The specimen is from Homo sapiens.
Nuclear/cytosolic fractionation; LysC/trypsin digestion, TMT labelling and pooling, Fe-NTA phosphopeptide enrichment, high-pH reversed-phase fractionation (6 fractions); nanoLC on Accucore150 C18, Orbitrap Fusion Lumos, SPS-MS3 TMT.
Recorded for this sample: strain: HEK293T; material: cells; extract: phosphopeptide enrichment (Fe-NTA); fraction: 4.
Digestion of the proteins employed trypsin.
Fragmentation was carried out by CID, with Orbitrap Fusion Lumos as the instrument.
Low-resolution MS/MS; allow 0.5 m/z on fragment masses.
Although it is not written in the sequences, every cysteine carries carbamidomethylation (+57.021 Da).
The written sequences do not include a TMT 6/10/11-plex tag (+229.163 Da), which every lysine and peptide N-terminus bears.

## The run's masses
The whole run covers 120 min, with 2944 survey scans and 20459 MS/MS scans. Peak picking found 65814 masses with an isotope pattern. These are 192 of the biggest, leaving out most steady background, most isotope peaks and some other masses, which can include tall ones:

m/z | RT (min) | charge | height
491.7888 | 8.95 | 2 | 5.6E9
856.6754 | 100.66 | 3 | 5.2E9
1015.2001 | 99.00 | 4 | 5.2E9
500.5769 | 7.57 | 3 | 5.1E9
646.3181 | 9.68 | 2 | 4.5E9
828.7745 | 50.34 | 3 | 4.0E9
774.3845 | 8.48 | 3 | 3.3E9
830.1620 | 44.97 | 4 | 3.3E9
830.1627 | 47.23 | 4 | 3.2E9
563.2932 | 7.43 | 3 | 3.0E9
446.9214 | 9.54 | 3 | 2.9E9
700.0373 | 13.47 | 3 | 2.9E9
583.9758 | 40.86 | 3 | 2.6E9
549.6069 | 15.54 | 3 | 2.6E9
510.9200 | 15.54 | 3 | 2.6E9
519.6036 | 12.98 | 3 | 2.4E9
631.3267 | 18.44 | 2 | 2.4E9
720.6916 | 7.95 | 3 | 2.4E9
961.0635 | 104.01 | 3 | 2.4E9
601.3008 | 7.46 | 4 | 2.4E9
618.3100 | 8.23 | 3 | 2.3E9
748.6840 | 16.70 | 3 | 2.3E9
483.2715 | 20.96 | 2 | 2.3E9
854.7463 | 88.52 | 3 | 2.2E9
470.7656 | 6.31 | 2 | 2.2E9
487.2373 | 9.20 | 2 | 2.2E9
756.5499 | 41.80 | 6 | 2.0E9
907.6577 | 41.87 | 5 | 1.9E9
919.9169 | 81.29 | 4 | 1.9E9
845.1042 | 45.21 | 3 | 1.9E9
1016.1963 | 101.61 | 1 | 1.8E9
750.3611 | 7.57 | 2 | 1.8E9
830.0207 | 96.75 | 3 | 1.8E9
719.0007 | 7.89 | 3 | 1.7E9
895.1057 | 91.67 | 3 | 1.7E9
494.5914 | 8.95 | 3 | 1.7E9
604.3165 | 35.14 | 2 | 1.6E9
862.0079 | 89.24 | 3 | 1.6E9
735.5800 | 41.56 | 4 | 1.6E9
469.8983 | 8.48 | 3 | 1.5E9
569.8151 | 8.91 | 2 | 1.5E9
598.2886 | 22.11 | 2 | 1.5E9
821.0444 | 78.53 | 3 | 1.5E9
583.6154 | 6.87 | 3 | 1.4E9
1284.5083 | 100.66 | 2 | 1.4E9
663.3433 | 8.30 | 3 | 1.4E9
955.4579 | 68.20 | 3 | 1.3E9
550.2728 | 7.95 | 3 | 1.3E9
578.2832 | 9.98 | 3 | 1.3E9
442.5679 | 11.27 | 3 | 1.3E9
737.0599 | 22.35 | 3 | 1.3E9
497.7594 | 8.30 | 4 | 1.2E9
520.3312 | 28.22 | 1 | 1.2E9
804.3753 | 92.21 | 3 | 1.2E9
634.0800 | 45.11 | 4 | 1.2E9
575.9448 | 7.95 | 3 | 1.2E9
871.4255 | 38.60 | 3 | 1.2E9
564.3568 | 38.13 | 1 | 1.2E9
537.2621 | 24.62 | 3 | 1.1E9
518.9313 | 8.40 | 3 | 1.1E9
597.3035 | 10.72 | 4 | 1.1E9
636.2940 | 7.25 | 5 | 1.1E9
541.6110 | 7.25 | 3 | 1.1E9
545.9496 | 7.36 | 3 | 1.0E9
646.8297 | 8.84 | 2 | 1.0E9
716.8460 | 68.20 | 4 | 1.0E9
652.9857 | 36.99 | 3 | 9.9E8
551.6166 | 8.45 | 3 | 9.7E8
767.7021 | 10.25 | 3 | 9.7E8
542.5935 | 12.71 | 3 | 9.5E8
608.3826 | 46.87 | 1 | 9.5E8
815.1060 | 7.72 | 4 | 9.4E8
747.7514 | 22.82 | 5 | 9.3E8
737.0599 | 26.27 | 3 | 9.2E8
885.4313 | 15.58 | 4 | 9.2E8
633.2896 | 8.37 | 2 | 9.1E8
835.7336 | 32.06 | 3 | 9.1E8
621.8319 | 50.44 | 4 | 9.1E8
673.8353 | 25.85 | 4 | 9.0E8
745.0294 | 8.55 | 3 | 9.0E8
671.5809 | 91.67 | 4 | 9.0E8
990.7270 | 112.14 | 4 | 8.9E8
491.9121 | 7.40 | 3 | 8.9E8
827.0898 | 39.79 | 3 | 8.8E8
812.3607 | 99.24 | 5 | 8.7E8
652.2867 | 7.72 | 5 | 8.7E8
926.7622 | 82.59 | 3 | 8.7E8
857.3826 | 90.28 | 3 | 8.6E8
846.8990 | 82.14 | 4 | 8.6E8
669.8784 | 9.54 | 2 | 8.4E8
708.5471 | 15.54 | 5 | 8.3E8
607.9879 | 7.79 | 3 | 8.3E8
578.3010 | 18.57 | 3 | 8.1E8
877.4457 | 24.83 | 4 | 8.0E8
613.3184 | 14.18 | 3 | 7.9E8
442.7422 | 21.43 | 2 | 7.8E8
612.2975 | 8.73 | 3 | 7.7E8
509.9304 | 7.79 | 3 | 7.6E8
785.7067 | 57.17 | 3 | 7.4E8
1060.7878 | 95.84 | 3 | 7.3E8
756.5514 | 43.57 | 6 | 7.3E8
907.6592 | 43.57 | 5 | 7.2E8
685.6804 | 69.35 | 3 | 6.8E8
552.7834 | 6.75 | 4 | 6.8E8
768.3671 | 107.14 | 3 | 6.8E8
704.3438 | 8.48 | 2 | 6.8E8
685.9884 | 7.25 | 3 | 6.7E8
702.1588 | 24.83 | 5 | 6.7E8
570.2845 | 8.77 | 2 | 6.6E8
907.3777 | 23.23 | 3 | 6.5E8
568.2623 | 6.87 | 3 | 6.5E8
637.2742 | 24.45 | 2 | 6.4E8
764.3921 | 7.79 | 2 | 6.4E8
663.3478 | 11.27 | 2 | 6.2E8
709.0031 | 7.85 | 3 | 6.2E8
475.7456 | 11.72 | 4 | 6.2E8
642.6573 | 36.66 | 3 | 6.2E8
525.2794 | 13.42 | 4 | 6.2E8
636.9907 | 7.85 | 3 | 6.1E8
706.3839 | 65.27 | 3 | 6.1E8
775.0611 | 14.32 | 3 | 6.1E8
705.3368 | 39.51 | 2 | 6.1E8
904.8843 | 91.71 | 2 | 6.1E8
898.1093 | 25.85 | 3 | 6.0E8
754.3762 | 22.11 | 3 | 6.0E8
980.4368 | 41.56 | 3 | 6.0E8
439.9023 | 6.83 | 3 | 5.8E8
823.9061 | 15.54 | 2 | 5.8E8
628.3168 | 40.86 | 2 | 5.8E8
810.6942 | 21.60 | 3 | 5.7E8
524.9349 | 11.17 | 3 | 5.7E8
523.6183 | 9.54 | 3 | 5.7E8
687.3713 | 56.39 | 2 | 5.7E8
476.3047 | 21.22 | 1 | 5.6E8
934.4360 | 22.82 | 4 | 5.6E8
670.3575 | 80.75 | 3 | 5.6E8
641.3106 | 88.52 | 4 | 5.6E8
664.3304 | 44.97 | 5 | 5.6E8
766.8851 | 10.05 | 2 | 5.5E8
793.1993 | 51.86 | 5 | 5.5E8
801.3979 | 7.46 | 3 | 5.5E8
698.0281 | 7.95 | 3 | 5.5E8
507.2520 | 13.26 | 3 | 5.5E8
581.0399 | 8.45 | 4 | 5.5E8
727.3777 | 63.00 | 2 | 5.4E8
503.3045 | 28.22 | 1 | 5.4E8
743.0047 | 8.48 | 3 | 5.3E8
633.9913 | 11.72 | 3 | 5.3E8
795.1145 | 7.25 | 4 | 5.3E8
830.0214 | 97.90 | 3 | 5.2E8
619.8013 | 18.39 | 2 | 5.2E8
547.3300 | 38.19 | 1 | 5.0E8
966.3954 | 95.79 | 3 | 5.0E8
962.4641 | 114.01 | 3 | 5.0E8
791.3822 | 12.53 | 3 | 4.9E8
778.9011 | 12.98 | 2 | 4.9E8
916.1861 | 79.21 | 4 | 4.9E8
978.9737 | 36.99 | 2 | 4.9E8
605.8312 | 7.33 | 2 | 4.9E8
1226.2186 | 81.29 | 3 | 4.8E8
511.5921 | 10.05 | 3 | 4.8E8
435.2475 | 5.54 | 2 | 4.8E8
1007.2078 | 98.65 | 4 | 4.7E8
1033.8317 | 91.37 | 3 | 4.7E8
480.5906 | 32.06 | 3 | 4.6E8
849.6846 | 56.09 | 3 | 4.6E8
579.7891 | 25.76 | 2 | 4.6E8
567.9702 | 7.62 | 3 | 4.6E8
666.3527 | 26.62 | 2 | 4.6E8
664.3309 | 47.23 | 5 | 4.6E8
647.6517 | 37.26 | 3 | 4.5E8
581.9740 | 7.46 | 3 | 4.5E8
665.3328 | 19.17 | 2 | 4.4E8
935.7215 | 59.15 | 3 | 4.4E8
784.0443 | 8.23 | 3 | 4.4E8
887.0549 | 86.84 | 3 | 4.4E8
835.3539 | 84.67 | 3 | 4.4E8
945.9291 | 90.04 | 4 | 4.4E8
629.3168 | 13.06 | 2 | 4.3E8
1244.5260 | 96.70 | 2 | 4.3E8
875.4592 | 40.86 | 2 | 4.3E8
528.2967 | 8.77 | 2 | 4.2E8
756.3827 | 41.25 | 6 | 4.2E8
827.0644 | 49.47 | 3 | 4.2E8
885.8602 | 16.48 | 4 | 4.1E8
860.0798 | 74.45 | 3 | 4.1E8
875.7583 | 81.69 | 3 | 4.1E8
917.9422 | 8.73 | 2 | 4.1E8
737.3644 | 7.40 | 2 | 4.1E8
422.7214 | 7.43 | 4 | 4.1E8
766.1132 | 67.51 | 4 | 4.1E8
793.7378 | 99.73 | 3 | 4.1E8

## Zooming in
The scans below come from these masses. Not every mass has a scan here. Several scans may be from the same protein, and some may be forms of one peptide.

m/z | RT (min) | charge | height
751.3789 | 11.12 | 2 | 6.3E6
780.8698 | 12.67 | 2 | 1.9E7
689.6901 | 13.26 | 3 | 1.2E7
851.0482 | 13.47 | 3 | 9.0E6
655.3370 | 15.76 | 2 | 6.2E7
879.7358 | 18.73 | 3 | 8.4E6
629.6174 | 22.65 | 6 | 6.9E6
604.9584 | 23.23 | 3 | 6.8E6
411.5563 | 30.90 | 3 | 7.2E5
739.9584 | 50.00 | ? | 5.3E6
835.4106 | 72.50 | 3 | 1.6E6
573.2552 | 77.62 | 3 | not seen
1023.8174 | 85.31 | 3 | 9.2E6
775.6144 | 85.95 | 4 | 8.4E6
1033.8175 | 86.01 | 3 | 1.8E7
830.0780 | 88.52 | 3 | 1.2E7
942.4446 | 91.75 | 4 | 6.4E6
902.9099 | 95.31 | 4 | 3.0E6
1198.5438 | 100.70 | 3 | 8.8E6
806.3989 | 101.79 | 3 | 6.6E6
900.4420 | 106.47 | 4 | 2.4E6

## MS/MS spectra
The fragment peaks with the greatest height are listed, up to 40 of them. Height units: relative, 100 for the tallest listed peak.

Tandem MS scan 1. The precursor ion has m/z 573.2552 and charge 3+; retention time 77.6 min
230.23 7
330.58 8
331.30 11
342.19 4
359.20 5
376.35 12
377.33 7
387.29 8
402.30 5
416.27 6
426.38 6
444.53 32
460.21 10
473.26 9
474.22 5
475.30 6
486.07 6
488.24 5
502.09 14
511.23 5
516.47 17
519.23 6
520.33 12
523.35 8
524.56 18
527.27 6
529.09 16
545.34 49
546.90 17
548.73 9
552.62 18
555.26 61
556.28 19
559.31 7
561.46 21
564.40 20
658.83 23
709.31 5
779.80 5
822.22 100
Candidates, best first: not identified

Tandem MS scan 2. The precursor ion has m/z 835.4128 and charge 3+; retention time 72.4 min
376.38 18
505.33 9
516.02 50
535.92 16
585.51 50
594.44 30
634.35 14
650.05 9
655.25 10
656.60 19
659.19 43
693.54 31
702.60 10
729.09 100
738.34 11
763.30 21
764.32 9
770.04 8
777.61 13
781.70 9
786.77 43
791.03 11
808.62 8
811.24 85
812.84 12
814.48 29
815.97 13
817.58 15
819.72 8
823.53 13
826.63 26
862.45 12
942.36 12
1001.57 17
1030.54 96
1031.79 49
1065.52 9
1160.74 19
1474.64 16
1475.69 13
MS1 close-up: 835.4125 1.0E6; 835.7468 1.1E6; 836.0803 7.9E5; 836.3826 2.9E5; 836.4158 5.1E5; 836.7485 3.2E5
Candidates, best first:
1) TSS(+79.97)VLGM(+15.99)SVESAPAVEEEK - tentative, 40%
2) TS(+79.97)SVLGM(+15.99)SVESAPAVEEEK - tentative, 40%
3) TSSVLGM(+15.99)S(+79.97)VESAPAVEEEK - speculative, 10%
The doubt is over which residue is modified.
Annotated peaks (first sequence): y1 (376.38) | y2 (505.33) | y3 (634.35) | y4 (763.30) | y5 (862.45) | y7 (1030.54) | y7^2 (516.02) | b7 (1001.57) | b9^2 (594.44) | b11^2 (702.60) | b12 (1474.64) | b13^2 (786.77) | b11-H2O^2 (693.54) | b12-H2O^2 (729.09) | b13-H2O^2 (777.61) | b14-H2O^2 (812.84) | b9-H2O^2 or b3 (585.51) | y10^2 or b10^2 (659.19) | y4 13C (764.32) | b12 13C (1475.69)

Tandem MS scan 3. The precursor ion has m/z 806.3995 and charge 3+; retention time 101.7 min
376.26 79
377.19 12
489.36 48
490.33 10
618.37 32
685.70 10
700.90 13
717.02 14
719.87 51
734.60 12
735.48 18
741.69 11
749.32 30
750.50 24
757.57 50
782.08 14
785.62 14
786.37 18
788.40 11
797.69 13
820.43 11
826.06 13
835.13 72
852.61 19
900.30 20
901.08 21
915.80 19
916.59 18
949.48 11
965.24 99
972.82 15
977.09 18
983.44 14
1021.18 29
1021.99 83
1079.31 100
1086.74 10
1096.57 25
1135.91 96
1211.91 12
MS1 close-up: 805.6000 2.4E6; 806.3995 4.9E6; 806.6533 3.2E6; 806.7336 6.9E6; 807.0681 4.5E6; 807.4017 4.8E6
Candidates, best first:
1) SEALS(+79.97)SVLDQEEAMEIK - tentative, 50%
2) SEALSS(+79.97)VLDQEEAMEIK - speculative, 30%
3) S(+79.97)EALSSVLDQEEAMEIK - speculative, 15%
The doubt is over which residue is modified.
Annotated peaks (first sequence): y1 (376.26) | y2 (489.36) | y3 (618.37) | y4 (749.32) | y5 (820.43) | y6 (949.48) | b7 (983.44) | b8 (1096.57) | b13^2 (835.13) | b14^2 (900.30) | b15^2 (965.24) | b6-H3PO4 (786.37) | b13-H2O^2 (826.06) | y1 13C (377.19) | y2 13C (490.33)

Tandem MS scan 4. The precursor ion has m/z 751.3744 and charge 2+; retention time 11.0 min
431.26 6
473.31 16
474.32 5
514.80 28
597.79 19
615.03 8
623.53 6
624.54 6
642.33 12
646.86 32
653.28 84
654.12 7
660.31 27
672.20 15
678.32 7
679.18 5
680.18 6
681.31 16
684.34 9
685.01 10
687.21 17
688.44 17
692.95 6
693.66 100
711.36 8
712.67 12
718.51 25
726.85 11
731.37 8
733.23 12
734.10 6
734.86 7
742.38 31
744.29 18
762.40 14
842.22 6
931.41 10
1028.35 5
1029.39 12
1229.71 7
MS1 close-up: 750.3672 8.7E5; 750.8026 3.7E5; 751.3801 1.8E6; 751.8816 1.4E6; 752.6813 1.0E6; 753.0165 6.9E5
Candidates, best first:
1) SRSS(+79.97)DIVSSVR - fair, 70%
2) SRS(+79.97)SDIVSSVR - speculative, 10%
3) SRSSDIVS(+79.97)SVR - speculative, 5%
4) SRSSDIVSS(+79.97)VR - speculative, 5%
The doubt is over which residue is modified.
Annotated peaks (first sequence): y6 (660.31) | y9 (1029.39) | b2 (473.31) | b5 (842.22) | y4-NH3 (431.26) | y6-H2O (642.33) | y9-H3PO4 (931.41) | b5-H3PO4 (744.29) | b10-H3PO4 (1229.71) | precursor-H2O^2 (742.38) | b2 13C (474.32)

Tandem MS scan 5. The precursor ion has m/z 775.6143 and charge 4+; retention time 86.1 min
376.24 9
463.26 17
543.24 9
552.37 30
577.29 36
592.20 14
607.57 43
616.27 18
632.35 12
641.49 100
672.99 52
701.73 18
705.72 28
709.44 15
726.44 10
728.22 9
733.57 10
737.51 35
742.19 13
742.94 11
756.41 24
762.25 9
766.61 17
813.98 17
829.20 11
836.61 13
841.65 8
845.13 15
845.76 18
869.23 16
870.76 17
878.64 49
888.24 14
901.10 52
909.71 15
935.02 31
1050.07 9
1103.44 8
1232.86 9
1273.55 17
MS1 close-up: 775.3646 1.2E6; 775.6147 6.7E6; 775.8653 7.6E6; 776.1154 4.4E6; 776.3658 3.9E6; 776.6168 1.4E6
Candidates, best first:
1) IDEDGENTQIEDTEPMS(+79.97)PVLNSK - firm, 98%
Annotated peaks: y1 (376.24) | y2 (463.26) | y3 (577.29) | y9^2 (641.49) | y10^2 (705.72) | y11^2 (756.41) | y12^2 (813.98) | y13^2 (878.64) | y14^2 (935.02) | b6 (888.24) | b8 (1103.44) | b8^2 (552.37) | b10^2 (672.99) | b11^2 (737.51) | b13^2 (845.76) | b14^2 (909.71) | b13-H2O^2 (836.61) | b14-H2O^2 (901.10)

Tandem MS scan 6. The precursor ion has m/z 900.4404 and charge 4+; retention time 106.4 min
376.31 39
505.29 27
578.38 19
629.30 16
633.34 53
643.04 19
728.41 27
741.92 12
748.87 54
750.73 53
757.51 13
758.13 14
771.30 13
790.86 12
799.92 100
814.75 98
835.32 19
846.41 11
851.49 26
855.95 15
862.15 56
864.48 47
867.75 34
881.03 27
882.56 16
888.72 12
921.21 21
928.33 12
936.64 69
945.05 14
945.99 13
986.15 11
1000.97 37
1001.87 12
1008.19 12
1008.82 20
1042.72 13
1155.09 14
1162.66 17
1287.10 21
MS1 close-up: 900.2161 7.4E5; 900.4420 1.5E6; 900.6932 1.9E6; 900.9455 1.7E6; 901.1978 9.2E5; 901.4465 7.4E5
Candidates, best first:
1) SQAIVNQNAETELMLEGDDDAVS(+79.97)LLQEK - good, 90%
Annotated peaks: y1 (376.31) | y2 (505.29) | y3 (633.34) | y11^2 (771.30) | y12^2 (799.92) | y13^2 (864.48) | y14^2 (921.21) | b4 (629.30) | b5 (728.41) | b9^2 (578.38) | b10^2 (643.04) | b15^2 (936.64) | b16^2 (1000.97) | b22^2 (1287.10)

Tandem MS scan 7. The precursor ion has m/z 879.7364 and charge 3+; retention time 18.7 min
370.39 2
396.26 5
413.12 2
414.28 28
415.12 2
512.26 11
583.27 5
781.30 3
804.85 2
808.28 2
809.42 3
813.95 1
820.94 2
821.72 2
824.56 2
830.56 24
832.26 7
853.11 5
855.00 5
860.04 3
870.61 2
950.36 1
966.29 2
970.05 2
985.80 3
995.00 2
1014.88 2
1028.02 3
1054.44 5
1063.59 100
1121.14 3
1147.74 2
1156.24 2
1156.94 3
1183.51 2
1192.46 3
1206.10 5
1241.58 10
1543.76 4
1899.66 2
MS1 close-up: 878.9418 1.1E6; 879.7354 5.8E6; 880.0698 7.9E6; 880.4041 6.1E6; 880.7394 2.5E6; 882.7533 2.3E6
Candidates, best first:
1) TT(+79.97)PPPGRPPAPSSEEEDGEAVAH - good, 85%
2) T(+79.97)TPPPGRPPAPSSEEEDGEAVAH - speculative, 10%
The doubt is over which residue is modified.
Annotated peaks (first sequence): y6 (583.27) | y21^2 (1063.59) | b2 (512.26) | b17^2 (1028.02) | b19^2 (1121.14) | b21^2 (1206.10) | b22^2 (1241.58) | y8-H2O (809.42) | y21-H2O^2 (1054.44) | b10-H3PO4 (1183.51) | b2-H3PO4 or y8^2 (414.28)

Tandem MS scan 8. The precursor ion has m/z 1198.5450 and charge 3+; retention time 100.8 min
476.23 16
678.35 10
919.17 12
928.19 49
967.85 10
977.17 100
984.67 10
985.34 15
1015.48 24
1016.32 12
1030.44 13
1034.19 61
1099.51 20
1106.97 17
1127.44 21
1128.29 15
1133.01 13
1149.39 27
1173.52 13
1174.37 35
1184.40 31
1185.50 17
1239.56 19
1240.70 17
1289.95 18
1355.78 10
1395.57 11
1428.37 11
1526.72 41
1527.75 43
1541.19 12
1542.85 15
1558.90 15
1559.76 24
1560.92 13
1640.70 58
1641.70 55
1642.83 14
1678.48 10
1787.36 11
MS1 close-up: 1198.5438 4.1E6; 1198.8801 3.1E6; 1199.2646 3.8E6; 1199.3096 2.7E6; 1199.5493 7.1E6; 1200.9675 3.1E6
Candidates, best first:
1) FVPAENDS(+79.97)ILMNPAQDGEVQLS(+79.97)QNDDK with an M+1 precursor - good, 85%
2) anything else - speculative, 15%
Annotated peaks: y6 (1015.48) | y9 (1355.78) | y9^2 (678.35) | y15^2 (977.17) | y16^2 (1034.19) | y17^2 (1099.51) | b2 (476.23) | b10 (1395.57) | b11 (1526.72) | b12 (1640.70) | b21^2 (1289.95) | y7-H3PO4 (1030.44) | y8-NH3 (1239.56) | y15-H2O^2 (967.85) | y18-H3PO4^2 (1106.97) | b23-H2O^2 (1428.37) | y14^2 or y15-H3PO4^2 (928.19) | b7-NH3 or y16-H3PO4^2 (985.34) | b20-H3PO4^2 or b9-H3PO4 (1184.40) | b25-H2O^2 or b12-H3PO4 (1542.85) | y12-H3PO4 or y25^2 (1558.90) | y6 13C (1016.32) | b11 13C (1527.75) | b12 13C (1641.70)

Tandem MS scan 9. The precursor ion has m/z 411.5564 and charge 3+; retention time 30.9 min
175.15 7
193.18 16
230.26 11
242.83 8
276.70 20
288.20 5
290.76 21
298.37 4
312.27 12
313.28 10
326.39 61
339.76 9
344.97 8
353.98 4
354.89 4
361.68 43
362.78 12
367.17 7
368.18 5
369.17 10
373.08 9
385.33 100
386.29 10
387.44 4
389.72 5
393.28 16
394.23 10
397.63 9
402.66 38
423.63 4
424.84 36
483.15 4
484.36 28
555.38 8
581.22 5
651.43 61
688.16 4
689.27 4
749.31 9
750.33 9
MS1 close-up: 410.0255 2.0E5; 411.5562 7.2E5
Candidates, best first:
1) S(+79.97)PSPAVPLR - fair, 70%
2) SPS(+79.97)PAVPLR - speculative, 25%
The doubt is over which residue is modified.
Annotated peaks (first sequence): y1 (175.15) | y2 (288.20) | y3 (385.33) | y3^2 (193.18) | y4 (484.36) | y4^2 (242.83) | y5 (555.38) | b3 (581.22) | b4^2 (339.76) | b5 (749.31) | b6^2 (424.84) | b4-H3PO4^2 (290.76) | b5-H3PO4 (651.43) | b5-H3PO4^2 (326.39) | a1 (369.17) | y3 13C (386.29)

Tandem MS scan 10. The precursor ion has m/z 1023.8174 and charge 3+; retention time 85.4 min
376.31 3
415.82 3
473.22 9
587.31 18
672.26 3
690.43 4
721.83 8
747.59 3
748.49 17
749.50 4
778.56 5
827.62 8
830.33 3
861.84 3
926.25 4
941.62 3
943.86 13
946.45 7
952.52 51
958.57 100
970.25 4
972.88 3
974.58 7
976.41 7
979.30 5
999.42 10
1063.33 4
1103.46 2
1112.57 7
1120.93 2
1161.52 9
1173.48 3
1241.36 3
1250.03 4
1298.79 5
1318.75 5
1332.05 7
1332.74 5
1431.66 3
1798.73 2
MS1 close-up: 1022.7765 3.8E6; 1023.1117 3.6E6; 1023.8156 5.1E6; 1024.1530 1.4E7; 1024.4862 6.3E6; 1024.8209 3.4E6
Candidates, best first:
1) QDKPMDTS(+79.97)VLS(+79.97)EEGGEPFQK - fair, 65%
2) QDKPMDT(+79.97)SVLS(+79.97)EEGGEPFQK - speculative, 30%
The doubt is over which residue is modified.
Annotated peaks (first sequence): y1 (376.31) | y4 (748.49) | b2 (473.22) | b3^2 (415.82) | b6 (1173.48) | b6^2 (587.31) | b10^2 (827.62) | y7-NH3 (974.58) | y10-H3PO4 (1318.75) | y11-H3PO4 (1431.66) | y14-H3PO4 (1798.73) | y18-H3PO4^2 (1250.03) | b8-H3PO4^2 (672.26) | b10-H3PO4^2 (778.56) | b11-H3PO4^2 (861.84) | b16-H3PO4^2 (1112.57) | b19-H3PO4^2 (1298.79) | b9-H3PO4^2 or b8^2 (721.83) | b16^2 or b17-H3PO4^2 (1161.52) | y4 13C (749.50)

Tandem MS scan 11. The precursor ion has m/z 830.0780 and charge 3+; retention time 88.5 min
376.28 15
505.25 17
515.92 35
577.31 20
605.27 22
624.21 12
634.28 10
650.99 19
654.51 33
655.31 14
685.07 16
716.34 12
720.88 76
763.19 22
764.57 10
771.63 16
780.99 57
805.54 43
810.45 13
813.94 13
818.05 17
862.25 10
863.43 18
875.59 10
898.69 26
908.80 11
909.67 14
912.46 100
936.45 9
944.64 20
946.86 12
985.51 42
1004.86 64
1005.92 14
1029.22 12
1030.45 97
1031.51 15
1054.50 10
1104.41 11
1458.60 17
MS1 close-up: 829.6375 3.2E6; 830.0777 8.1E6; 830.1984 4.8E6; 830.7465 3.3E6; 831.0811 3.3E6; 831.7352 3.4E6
Candidates, best first:
1) TSS(+79.97)VLGMSVESAPAVEEEK - tentative, 40%
2) TS(+79.97)SVLGMSVESAPAVEEEK - tentative, 40%
3) anything else - speculative, 20%
The doubt is over which residue is modified.
Annotated peaks (first sequence): y1 (376.28) | y2 (505.25) | y3 (634.28) | y4 (763.19) | y5 (862.25) | y7 (1030.45) | y7^2 (515.92) | y13^2 (818.05) | b7 (985.51) | b10^2 (650.99) | b12 (1458.60) | b14^2 (813.94) | b15^2 (863.43) | b8-H2O (1054.50) | b9-H2O^2 (577.31) | b12-H2O^2 (720.88) | y7 13C (1031.51)

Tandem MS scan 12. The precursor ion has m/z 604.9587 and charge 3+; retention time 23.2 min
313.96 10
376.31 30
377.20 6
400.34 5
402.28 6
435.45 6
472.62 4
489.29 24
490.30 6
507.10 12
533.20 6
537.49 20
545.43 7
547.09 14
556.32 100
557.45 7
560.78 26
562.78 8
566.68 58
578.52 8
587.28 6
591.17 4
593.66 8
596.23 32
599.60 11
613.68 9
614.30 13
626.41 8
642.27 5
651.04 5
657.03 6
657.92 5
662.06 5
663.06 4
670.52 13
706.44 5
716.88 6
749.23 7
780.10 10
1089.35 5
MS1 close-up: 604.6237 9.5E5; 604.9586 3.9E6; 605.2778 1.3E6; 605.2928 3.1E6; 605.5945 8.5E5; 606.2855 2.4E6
Candidates, best first:
1) GDGNS(+79.97)GFNEHLK - firm, 99%
Annotated peaks: y1 (376.31) | y2 (489.29) | y3 (626.41) | y3^2 (313.96) | y5^2 (435.45) | y7^2 (537.49) | y10^2 (706.44) | b2 (402.28) | b4-NH3 (556.32) | b5-H3PO4 (642.27) | b9-H3PO4 (1089.35) | b10-H3PO4^2 (613.68) | b11-H3PO4^2 (670.52) | y1 13C (377.20) | y2 13C (490.30) | b4-NH3 13C (557.45)

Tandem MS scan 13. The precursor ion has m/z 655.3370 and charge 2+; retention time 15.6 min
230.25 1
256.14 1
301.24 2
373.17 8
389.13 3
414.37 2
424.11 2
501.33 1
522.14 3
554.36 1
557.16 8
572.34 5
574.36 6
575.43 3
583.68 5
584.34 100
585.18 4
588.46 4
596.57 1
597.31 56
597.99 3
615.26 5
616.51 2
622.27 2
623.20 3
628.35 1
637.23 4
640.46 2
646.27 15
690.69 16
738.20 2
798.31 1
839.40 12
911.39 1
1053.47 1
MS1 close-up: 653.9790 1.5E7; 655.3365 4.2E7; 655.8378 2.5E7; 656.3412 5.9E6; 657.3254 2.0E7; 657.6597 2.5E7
Candidates, best first:
1) AISAPTS(+79.97)PTR - good, 90%
2) AISAPT(+79.97)SPTR - speculative, 5%
The doubt is over which residue is modified.
Annotated peaks (first sequence): y3 (373.17) | b2 (414.37) | b4 (572.34) | y4-H2O (522.14) | y5-H2O (623.20) | y6-H3PO4 (640.46) | y8-H3PO4 (798.31) | y9-H3PO4 (911.39) | b7-H3PO4 (839.40) | precursor-H2O^2 (646.27)

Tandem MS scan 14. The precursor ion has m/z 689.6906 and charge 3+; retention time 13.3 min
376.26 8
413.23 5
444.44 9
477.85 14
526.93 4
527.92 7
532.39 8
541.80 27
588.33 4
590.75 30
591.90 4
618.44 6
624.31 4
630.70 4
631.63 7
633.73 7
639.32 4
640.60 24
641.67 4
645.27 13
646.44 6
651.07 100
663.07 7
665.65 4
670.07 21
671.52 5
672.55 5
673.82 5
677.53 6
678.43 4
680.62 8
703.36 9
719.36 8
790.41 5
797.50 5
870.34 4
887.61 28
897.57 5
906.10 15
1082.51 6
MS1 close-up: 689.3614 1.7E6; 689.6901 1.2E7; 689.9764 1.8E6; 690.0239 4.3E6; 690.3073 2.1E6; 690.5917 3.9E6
Candidates, best first:
1) RQLS(+79.97)EEQPSGNGVK - firm, 99%
Annotated peaks: y1 (376.26) | y3 (532.39) | y5 (703.36) | y6 (790.41) | y7 (887.61) | y7^2 (444.44) | b6^2 (526.93) | b7^2 (590.75) | b8^2 (639.32) | b5-H3PO4^2 (413.23) | b6-H3PO4^2 (477.85) | b7-H3PO4 (1082.51) | b7-H3PO4^2 (541.80) | b9-H3PO4^2 (633.73) | b9-H2O^2 (673.82) | b11-H3PO4^2 (719.36) | b13-H3PO4^2 (797.50)

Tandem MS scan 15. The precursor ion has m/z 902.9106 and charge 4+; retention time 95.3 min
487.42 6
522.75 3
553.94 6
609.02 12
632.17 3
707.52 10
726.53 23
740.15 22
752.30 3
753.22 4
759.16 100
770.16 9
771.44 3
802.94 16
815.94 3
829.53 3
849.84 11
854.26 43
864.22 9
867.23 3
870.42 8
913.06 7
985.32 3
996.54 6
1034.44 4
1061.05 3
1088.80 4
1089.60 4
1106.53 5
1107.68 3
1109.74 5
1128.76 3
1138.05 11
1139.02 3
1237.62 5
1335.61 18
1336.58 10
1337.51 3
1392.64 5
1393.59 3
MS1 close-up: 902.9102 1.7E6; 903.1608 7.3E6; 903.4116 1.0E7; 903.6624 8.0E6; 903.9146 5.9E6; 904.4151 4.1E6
Candidates, best first:
1) FVPAENDS(+79.97)ILM(+15.99)NPAQDGEVQLS(+79.97)QNDDK - tentative, 60%
2) anything else - tentative, 40%
Annotated peaks: y11^2 (771.44) | b14^2 (913.06) | b6-NH3 (870.42) | b14-H3PO4^2 (864.22)

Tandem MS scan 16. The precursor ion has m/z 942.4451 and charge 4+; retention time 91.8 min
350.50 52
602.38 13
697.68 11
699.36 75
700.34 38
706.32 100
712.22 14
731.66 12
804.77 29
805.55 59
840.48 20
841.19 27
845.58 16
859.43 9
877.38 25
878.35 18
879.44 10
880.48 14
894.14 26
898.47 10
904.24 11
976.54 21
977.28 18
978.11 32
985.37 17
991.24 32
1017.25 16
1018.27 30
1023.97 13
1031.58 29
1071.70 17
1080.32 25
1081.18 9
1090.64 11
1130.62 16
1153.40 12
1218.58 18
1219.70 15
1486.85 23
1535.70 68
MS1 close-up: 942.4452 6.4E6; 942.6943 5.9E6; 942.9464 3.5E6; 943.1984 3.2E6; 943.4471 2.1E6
Candidates, best first:
1) ASQFTIVLEDEGSQGT(+79.97)DAPTPGNAENEPPEK - tentative, 45%
2) ASQFTIVLEDEGSQGTDAPT(+79.97)PGNAENEPPEK - speculative, 25%
3) ASQFTIVLEDEGS(+79.97)QGTDAPTPGNAENEPPEK - speculative, 20%
The doubt is over which residue is modified.
Annotated peaks (first sequence): y3 (602.38) | y4 (699.36) | y4^2 (350.50) | y11^2 (706.32) | y13^2 (804.77) | y14^2 (840.48) | y17^2 (1017.25) | y20^2 (1153.40) | b6 (877.38) | b7 (976.54) | b9 (1218.58) | b18^2 (1080.32) | b6-H2O (859.43) | b16-H2O^2 (978.11) | y4 13C (700.34) | b9 13C (1219.70)

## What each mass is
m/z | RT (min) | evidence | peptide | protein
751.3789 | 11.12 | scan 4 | SRSS(+79.97)DIVSSVR (site uncertain) | GAPVD1
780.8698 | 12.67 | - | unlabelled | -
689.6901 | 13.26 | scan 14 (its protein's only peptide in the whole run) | RQLS(+79.97)EEQPSGNGVK | PCIF1 (rests on one peptide)
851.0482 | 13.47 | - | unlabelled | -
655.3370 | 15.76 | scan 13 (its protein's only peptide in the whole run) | AISAPTS(+79.97)PTR (site uncertain) | MIEF1 (rests on one peptide)
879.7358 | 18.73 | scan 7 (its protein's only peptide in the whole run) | TT(+79.97)PPPGRPPAPSSEEEDGEAVAH (site uncertain) | LRATD2 (rests on one peptide)
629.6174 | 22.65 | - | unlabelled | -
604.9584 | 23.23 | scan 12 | GDGNS(+79.97)GFNEHLK | TP53BP1
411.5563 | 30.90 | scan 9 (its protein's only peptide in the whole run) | S(+79.97)PSPAVPLR (site uncertain) | NFRKB (rests on one peptide)
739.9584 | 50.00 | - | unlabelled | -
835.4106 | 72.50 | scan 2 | TSS(+79.97)VLGM(+15.99)SVESAPAVEEEK (site uncertain) | TP53BP1
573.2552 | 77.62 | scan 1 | unlabelled | -
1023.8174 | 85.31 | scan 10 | QDKPMDTS(+79.97)VLS(+79.97)EEGGEPFQK (site uncertain) | TP53BP1
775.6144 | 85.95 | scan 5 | IDEDGENTQIEDTEPMS(+79.97)PVLNSK | TP53BP1
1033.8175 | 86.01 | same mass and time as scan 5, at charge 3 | IDEDGENTQIEDTEPMS(+79.97)PVLNSK | TP53BP1
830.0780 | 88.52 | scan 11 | TSS(+79.97)VLGMSVESAPAVEEEK (only a guess) | TP53BP1, if the peptide is right
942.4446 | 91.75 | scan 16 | ASQFTIVLEDEGSQGT(+79.97)DAPTPGNAENEPPEK (site uncertain) | TFPT
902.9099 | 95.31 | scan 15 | FVPAENDS(+79.97)ILM(+15.99)NPAQDGEVQLS(+79.97)QNDDK (uncertain) | TP53BP1, if the peptide is right
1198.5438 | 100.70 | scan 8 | FVPAENDS(+79.97)ILMNPAQDGEVQLS(+79.97)QNDDK with an M+1 precursor | TP53BP1
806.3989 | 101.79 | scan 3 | SEALS(+79.97)SVLDQEEAMEIK (site uncertain) | TP53BP1
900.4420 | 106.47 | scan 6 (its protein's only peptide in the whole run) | SQAIVNQNAETELMLEGDDDAVS(+79.97)LLQEK | NBEA (rests on one peptide)

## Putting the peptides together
- Scans 2, 3, 5, 8, 10 and 12: 6 peptides of TP53-binding protein 1 (TP53BP1, Q12888). These scans cover residues 74-85, 117-135, 388-407, 536-585 and 635-651 of its 1972 residues. Scans 11 and 15 may belong here too.